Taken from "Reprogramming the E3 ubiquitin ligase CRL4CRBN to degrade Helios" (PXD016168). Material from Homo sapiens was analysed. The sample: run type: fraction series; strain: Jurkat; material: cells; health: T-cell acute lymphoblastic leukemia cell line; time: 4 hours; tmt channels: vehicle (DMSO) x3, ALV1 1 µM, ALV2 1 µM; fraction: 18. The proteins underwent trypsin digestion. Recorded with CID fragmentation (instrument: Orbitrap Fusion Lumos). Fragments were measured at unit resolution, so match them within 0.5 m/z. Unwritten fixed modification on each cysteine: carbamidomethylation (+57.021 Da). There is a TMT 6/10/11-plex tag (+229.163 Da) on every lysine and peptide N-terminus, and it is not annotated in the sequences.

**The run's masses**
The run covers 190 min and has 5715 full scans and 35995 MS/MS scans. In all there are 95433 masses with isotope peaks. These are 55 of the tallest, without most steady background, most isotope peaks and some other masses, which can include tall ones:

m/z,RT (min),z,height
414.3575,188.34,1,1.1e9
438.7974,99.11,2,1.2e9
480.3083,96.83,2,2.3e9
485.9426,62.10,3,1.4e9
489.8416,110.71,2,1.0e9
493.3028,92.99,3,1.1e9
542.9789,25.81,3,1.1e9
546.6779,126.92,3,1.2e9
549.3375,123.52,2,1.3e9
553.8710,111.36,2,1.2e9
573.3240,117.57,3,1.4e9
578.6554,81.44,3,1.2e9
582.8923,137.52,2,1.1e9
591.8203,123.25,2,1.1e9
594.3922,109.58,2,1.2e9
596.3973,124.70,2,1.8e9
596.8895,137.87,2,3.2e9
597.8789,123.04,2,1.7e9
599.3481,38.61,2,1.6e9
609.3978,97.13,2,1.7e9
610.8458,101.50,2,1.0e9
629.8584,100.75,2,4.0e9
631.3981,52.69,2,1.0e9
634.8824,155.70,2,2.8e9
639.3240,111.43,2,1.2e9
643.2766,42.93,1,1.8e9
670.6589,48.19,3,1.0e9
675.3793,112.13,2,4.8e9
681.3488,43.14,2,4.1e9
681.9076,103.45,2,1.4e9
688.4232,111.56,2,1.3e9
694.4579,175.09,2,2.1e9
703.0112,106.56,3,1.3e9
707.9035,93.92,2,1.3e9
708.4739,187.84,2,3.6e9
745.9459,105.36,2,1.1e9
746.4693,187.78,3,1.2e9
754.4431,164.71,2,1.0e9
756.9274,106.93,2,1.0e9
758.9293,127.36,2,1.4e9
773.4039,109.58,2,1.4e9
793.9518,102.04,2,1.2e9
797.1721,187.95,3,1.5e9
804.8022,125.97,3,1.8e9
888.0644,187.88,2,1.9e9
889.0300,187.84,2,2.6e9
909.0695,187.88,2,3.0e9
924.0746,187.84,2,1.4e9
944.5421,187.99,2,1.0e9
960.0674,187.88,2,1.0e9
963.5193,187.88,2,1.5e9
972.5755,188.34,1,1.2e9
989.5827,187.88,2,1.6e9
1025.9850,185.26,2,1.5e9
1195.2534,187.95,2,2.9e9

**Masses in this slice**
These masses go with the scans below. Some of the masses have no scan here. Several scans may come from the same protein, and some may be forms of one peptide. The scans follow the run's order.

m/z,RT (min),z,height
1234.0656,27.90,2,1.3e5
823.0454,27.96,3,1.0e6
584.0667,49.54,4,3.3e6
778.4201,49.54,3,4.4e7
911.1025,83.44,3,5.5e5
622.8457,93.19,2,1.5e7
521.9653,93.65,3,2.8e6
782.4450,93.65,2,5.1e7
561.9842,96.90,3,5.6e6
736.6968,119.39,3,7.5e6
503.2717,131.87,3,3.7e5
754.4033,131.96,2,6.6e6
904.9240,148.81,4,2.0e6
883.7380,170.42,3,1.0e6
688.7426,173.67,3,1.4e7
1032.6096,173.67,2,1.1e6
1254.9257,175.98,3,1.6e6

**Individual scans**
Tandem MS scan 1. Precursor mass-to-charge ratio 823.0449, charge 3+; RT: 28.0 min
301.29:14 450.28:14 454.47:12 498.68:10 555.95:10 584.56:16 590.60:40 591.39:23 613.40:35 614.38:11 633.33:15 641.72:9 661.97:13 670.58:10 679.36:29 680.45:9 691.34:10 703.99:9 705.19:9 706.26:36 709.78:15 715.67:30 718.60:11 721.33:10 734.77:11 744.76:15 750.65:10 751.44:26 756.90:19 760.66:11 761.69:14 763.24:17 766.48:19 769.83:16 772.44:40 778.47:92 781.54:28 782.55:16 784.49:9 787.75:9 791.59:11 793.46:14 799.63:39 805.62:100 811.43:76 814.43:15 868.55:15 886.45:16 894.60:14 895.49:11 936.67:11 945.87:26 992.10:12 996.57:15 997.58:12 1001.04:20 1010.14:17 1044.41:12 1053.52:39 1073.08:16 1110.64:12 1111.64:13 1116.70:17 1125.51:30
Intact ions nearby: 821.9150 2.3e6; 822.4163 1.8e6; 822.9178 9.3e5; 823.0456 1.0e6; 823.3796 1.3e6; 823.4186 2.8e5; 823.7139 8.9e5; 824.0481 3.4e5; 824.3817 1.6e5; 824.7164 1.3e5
Annotation:
450.28 y5
679.36 y7
894.60 y9
301.29 b1
613.40 b4
781.54 b6
868.55 b7
996.57 b9
1110.64 b10
670.58 b13(2+)
778.47 b15-H2O(2+)
614.38 b4 13C
680.45 y7 13C
782.55 b6 13C
Interpretation: APNTPASGANGDGSM[Oxidation]SQTQSGSTV 90%
Protein: Protease 1 (P15636, Achromobacter lyticus), a common contaminant

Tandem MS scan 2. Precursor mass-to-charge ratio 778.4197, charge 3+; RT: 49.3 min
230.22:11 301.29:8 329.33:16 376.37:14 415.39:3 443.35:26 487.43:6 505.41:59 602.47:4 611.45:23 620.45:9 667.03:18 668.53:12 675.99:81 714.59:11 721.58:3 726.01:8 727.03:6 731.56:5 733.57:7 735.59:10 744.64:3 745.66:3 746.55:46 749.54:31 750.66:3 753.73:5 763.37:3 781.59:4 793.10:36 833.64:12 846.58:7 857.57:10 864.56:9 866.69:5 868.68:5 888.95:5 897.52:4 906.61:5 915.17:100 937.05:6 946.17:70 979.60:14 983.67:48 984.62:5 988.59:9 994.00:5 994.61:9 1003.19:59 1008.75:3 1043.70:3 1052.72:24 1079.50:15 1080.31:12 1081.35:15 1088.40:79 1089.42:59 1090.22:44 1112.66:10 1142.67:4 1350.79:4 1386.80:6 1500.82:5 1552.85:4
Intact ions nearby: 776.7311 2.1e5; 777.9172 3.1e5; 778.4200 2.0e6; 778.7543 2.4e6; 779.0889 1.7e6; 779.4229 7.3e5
Annotation:
376.37 y1
505.41 y2
620.45 y3
749.54 y4
864.56 y5
611.45 y6(2+)
1350.79 y7
675.99 y7(2+)
733.57 y8(2+)
1552.85 y9
833.64 y10(2+)
897.52 y11(2+)
946.17 y12(2+)
1003.19 y13(2+)
329.33 b1
443.35 b2
668.53 b4
781.59 b5
868.68 b6
983.67 b7
1112.66 b8
735.59 b9(2+)
793.10 b10(2+)
857.57 b11(2+)
915.17 b12(2+)
979.60 b13(2+)
487.43 y2-H2O
846.58 y5-H2O
667.03 y7-H2O(2+)
937.05 y12-H2O(2+)
301.29 a1
415.39 a2
750.66 y4 13C
984.62 b7 13C
Interpretation: VNPQISDEKDEDEK 99%
Protein: DNA (cytosine-5)-methyltransferase 1 (DNMT1, P26358)

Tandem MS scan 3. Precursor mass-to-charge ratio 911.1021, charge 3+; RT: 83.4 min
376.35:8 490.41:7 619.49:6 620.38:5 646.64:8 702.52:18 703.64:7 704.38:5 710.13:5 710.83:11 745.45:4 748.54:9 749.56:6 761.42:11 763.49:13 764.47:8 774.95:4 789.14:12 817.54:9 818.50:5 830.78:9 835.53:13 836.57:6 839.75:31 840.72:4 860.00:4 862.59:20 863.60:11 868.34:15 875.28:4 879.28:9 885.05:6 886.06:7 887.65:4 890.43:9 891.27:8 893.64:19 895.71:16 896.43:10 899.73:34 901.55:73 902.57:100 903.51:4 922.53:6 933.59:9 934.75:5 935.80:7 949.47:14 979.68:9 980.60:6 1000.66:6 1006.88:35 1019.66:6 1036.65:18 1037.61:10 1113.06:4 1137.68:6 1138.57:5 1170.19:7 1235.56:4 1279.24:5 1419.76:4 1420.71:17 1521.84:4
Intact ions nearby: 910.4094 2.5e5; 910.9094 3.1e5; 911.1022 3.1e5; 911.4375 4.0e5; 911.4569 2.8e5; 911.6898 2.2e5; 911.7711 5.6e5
Annotation:
376.35 y1
490.41 y2
619.49 y3
748.54 y4
835.53 y5
922.53 y6
979.68 y7
1036.65 y8
1137.68 y9
899.73 y16(2+)
763.49 b5
862.59 b6
933.59 b7
646.64 b11(2+)
817.54 y5-H2O
1019.66 y8-NH3
745.45 b5-H2O
789.14 b14-H2O(2+)
839.75 b15-H2O(2+)
896.43 b17-H2O(2+)
764.47 b5 13C
836.57 y5 13C
863.60 b6 13C
934.75 b7 13C
980.60 y7 13C
1037.61 y8 13C
1138.57 y9 13C
Interpretation: ADFTVVAGDEGS[Formyl]STTGGSSEENK 45%; ADFTVVAGDEGSS[Formyl]TTGGSSEENK 25%; ADFTVVAGDEGSST[Formyl]TGGSSEENK 15%
Too few site-determining ions to place the modification firmly.
Protein: DNA ligase 3 (LIG3, P49916), if the peptide is right

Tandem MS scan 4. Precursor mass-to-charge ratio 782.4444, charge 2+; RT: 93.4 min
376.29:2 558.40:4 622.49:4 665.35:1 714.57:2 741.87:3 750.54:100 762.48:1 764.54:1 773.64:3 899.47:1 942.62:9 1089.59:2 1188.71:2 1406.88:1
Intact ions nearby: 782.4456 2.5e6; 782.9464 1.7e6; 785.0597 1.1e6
Annotation:
376.29 y1
622.49 y3
714.57 b4
942.62 b6
1089.59 b7
1188.71 b8
773.64 p-H2O(2+)
Interpretation: LQNELDM[Oxidation]VK 90%
Protein: DNA ligase 3 (LIG3, P49916)

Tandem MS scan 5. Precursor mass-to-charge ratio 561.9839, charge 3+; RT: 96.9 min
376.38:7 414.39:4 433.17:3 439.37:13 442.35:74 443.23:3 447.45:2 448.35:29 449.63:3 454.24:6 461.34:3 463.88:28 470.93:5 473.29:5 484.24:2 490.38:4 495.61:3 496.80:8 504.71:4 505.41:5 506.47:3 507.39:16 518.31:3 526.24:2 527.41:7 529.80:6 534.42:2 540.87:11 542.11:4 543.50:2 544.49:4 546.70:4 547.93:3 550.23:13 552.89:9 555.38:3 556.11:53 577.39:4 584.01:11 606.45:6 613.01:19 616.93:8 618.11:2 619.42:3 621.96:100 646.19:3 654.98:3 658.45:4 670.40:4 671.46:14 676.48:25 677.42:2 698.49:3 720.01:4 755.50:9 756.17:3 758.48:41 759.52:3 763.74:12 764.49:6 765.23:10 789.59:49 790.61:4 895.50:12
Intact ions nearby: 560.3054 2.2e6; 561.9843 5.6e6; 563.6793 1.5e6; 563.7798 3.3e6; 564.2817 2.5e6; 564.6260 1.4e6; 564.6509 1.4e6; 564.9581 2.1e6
Annotation:
442.35 y4
758.48 y7
895.50 y8
448.35 y8(2+)
490.38 b2
577.39 b3
676.48 b4
789.59 b5
463.88 b6(2+)
507.39 b7(2+)
621.96 b9(2+)
670.40 b10(2+)
720.01 b11(2+)
755.50 b12(2+)
439.37 y8-H2O(2+)
658.45 b4-H2O
613.01 b9-H2O(2+)
671.46 y6 or y12(2+)
556.11 p-H2O(3+)
443.23 y4 13C
677.42 b4 13C
759.52 y7 13C
790.61 b5 13C
Interpretation: IFSVIHSNDPVAR 99%
Protein: Integrator complex subunit 7 (INTS7, Q9NVH2)

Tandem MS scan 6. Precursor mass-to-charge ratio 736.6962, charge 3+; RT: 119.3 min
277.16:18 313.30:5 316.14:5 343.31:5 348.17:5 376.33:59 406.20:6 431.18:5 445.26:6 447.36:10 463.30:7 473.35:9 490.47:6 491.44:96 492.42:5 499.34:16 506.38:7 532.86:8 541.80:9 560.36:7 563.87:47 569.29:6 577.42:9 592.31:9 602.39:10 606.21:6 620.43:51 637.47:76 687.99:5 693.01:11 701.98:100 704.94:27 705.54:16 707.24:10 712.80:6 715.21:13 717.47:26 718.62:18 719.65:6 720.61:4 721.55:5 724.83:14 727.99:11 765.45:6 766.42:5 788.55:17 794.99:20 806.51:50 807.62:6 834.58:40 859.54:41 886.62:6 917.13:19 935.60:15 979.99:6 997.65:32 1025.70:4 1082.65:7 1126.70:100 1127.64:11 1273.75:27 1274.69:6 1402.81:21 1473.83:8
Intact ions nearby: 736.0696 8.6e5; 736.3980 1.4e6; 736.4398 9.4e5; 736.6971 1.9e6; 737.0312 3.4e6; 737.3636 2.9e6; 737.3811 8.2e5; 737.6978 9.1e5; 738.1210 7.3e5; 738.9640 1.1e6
Annotation:
376.33 y1
491.44 y2
620.43 y3
806.51 y5
935.60 y6
1082.65 y7
541.80 y7(2+)
687.99 y9(2+)
343.31 b1
506.38 b2
577.42 b3
705.54 b4
834.58 b5
997.65 b6
499.34 b6(2+)
1126.70 b7
563.87 b7(2+)
1273.75 b8
637.47 b8(2+)
1402.81 b9
701.98 b9(2+)
1473.83 b10
794.99 b11(2+)
859.54 b12(2+)
917.13 b13(2+)
473.35 y2-H2O
602.39 y3-H2O
717.47 y4-H2O
788.55 y5-H2O
532.86 y7-H2O(2+)
693.01 b9-H2O(2+)
492.42 y2 13C
1127.64 b7 13C
1274.69 b8 13C
Interpretation: LYAQEYEFEADEDK 99%
Protein: Proline-rich protein 12 (PRR12, Q9ULL5)

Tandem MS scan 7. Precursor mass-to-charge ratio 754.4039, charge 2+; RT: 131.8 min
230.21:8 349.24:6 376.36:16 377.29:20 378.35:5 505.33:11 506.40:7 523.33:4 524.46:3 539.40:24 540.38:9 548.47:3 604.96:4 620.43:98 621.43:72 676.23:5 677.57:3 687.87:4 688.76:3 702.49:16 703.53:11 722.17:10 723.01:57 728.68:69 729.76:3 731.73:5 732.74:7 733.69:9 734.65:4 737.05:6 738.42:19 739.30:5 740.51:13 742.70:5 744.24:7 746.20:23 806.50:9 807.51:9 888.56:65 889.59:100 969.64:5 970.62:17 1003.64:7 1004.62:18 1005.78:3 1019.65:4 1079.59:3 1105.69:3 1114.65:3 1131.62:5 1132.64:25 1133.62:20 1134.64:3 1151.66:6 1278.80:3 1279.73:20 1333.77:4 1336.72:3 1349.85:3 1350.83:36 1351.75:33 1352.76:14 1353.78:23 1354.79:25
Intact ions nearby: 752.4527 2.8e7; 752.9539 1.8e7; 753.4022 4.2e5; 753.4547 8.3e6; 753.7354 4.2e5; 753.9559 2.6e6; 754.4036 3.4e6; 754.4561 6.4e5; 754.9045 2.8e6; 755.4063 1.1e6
Annotation:
376.36 y1
539.40 y2
702.49 y3
888.56 y4
1003.64 y5
1131.62 y6
377.29 b1
505.33 b2
620.43 b3
806.50 b4
969.64 b5
1132.64 b6
349.24 a1
378.35 b1 13C
540.38 y2 13C
1133.62 b6 13C
Interpretation: FQDWYYK 99%
Protein: Zinc finger MYM-type protein 2 (ZMYM2, Q9UBW7)

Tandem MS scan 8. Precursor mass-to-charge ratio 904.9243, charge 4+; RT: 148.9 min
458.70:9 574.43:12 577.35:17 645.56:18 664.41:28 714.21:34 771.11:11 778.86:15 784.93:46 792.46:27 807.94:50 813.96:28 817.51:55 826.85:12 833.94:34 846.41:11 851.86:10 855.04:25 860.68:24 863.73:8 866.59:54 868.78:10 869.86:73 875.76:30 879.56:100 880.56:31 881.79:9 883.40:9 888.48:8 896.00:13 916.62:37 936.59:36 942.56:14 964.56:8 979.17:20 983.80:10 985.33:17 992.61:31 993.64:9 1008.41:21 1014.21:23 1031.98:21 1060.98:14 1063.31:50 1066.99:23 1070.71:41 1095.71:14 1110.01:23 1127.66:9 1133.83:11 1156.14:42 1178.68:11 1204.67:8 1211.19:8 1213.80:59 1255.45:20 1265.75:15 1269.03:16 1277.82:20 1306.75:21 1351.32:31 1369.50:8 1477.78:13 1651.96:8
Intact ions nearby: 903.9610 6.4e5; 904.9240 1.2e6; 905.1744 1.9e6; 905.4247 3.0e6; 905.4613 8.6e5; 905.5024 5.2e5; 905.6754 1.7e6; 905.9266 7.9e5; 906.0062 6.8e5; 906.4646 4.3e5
Annotation:
577.35 y5
664.41 y6
792.46 y7
879.56 y8
992.61 y9
1178.68 y10
1265.75 y11
1477.78 y13
1063.31 y19(2+)
1127.66 y20(2+)
1156.14 y21(2+)
771.11 y21(3+)
1213.80 y22(2+)
1277.82 y23(2+)
1351.32 y24(2+)
574.43 b3
645.56 b4
817.51 b6
916.62 b7
1306.75 b10
1070.71 b18(2+)
714.21 b18(3+)
784.93 b20(3+)
813.96 b21(3+)
1369.50 b23(2+)
942.56 b24(3+)
1066.99 b28(3+)
1204.67 y22-H2O(2+)
1211.19 b21-H2O(2+)
880.56 y8 13C
993.64 y9 13C
Interpretation: MNVAGDVFQN[Deamidated]GESATHHNPDSWISQSASFPR 90%
Protein: Zinc finger MYM-type protein 2 (ZMYM2, Q9UBW7)

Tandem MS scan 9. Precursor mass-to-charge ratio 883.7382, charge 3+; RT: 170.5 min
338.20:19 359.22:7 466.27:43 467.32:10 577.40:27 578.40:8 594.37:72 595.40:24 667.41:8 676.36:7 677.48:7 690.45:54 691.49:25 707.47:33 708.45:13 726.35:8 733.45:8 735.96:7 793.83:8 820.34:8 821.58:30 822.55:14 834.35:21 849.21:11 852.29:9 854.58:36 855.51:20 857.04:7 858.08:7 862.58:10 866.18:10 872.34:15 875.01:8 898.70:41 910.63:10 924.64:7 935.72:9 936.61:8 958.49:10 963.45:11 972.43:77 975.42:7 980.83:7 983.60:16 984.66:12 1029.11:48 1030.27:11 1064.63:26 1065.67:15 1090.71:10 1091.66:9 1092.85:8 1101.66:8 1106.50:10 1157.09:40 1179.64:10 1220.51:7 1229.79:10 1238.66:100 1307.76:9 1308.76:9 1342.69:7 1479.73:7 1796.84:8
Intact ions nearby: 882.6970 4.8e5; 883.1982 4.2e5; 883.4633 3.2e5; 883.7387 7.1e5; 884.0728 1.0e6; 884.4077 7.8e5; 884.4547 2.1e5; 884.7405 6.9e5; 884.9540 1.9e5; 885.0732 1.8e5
Annotation:
338.20 y2
466.27 y3
594.37 y4
707.47 y5
854.58 y6
983.60 y7
1342.69 y10
735.96 y11(2+)
793.83 y12(2+)
980.83 y15(2+)
359.22 b1
577.40 b3
690.45 b4
821.58 b5
1064.63 b7
1179.64 b8
1307.76 b9
834.35 b12(2+)
898.70 b13(2+)
467.32 y3 13C
578.40 b3 13C
595.40 y4 13C
691.49 b4 13C
708.45 y5 13C
822.55 b5 13C
855.51 y6 13C
984.66 y7 13C
1065.67 b7 13C
1308.76 b9 13C
Interpretation: EFAIMNEDQDDEEFLQQYR 99%
Protein: Phosducin-like protein (PDCL, Q13371)

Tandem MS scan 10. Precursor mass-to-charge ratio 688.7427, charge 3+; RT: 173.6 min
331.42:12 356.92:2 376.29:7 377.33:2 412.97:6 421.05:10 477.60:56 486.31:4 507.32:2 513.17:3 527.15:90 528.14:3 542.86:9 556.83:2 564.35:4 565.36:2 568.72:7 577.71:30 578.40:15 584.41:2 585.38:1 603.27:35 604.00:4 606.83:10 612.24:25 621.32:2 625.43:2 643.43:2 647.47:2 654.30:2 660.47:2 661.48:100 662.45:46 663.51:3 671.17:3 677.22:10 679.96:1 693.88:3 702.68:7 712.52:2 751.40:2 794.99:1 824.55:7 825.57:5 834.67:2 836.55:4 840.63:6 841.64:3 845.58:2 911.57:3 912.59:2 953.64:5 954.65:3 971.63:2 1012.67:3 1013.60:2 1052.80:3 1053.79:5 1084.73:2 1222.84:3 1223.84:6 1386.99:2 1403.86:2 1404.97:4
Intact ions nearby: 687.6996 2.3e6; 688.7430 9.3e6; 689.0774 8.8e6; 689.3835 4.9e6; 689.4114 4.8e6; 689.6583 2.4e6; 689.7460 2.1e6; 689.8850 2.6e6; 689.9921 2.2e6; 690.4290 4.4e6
Annotation:
376.29 y1
564.35 y3
661.48 y4
331.42 y4(2+)
824.55 y5
412.97 y5(2+)
911.57 y6
1012.67 y7
677.22 y10(2+)
712.52 b4
840.63 b5
421.05 b5(2+)
953.64 b6
1052.80 b7
527.15 b7(2+)
577.71 b8(2+)
1403.86 b10
702.68 b10(2+)
643.43 y4-H2O
604.00 y9-H2O(2+)
1222.84 b9-H2O
477.60 b6(2+) or y2
377.33 y1 13C
565.36 y3 13C
662.45 y4 13C
825.57 y5 13C
841.64 b5 13C
954.65 b6 13C
1013.60 y7 13C
Interpretation: QLLQQLVTSYPSTK 99%
Protein: Integrator complex subunit 7 (INTS7, Q9NVH2)

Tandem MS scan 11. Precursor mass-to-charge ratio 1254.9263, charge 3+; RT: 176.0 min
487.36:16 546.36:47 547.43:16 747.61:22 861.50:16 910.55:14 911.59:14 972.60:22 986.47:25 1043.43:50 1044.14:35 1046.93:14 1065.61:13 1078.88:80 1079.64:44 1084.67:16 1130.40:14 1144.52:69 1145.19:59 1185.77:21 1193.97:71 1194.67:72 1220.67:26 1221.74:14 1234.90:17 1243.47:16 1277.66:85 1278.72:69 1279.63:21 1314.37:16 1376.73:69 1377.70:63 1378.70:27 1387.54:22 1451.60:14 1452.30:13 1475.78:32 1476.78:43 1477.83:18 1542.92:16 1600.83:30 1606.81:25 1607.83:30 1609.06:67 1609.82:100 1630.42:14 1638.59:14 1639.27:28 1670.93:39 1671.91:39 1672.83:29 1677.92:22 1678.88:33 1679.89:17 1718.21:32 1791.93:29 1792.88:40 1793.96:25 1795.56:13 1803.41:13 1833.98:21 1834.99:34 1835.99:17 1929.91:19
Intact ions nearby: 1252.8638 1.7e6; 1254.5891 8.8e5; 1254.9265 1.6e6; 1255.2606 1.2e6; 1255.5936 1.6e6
Annotation:
546.36 y6
861.50 y9
1220.67 y12
1277.66 y13
1376.73 y14
1475.78 y15
1606.81 y16
1677.92 y17
1792.88 y18
1929.91 y19
1046.93 y20(2+)
1718.21 y32(2+)
487.36 b3
747.61 b5
910.55 b6
1084.67 b8
1670.93 b13
1833.98 b14
1043.43 b16(2+)
1078.88 b17(2+)
1144.52 b18(2+)
1193.97 b19(2+)
1387.54 b23(2+)
1451.60 b24(2+)
972.60 y10-H2O
1234.90 b20-H2O(2+)
1542.92 b26-H2O(2+)
547.43 y6 13C
1221.74 y12 13C
1278.72 y13 13C
1377.70 y14 13C
1607.83 y16 13C
1671.91 b13 13C
1793.96 y18 13C
Interpretation: VSAPYYSSWGTLEYHN[Deamidated]AMVVGTEEAEDGSAGVR 85%
Protein: Zinc finger CCCH-type with G patch domain-containing protein (ZGPAT, Q8N5A5)

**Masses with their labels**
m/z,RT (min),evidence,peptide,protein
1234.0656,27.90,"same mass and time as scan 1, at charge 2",APNTPASGANGDGSM[Oxidation]SQTQSGSTV,"Protease 1 (P15636) of Achromobacter lyticus, a contaminant"
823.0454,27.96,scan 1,APNTPASGANGDGSM[Oxidation]SQTQSGSTV,"Protease 1 (P15636) of Achromobacter lyticus, a contaminant"
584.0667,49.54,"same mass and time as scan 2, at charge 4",VNPQISDEKDEDEK,DNMT1
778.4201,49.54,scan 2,VNPQISDEKDEDEK,DNMT1
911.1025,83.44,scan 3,ADFTVVAGDEGS[Formyl]STTGGSSEENK (only a guess),"LIG3, if the peptide is right"
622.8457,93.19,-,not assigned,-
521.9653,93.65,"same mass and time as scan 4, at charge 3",LQNELDM[Oxidation]VK,LIG3
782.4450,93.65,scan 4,LQNELDM[Oxidation]VK,LIG3
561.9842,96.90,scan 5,IFSVIHSNDPVAR,INTS7
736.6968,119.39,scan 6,LYAQEYEFEADEDK,PRR12
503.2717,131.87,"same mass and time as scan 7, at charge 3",FQDWYYK,ZMYM2
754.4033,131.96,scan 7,FQDWYYK,ZMYM2
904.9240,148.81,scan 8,MNVAGDVFQN[Deamidated]GESATHHNPDSWISQSASFPR,ZMYM2
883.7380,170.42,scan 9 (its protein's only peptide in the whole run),EFAIMNEDQDDEEFLQQYR,PDCL (rests on one peptide)
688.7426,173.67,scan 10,QLLQQLVTSYPSTK,INTS7
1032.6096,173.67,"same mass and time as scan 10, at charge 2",QLLQQLVTSYPSTK,INTS7
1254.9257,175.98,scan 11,VSAPYYSSWGTLEYHN[Deamidated]AMVVGTEEAEDGSAGVR,ZGPAT

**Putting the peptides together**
- Scans 5 and 10: 2 peptides of Integrator complex subunit 7 (INTS7, Q9NVH2). These scans cover residues 107-119 and 216-229 of its 962 residues.
- Scans 7 and 8: 2 peptides of Zinc finger MYM-type protein 2 (ZMYM2, Q9UBW7). These scans cover residues 264-294 and 758-764 of its 1377 residues.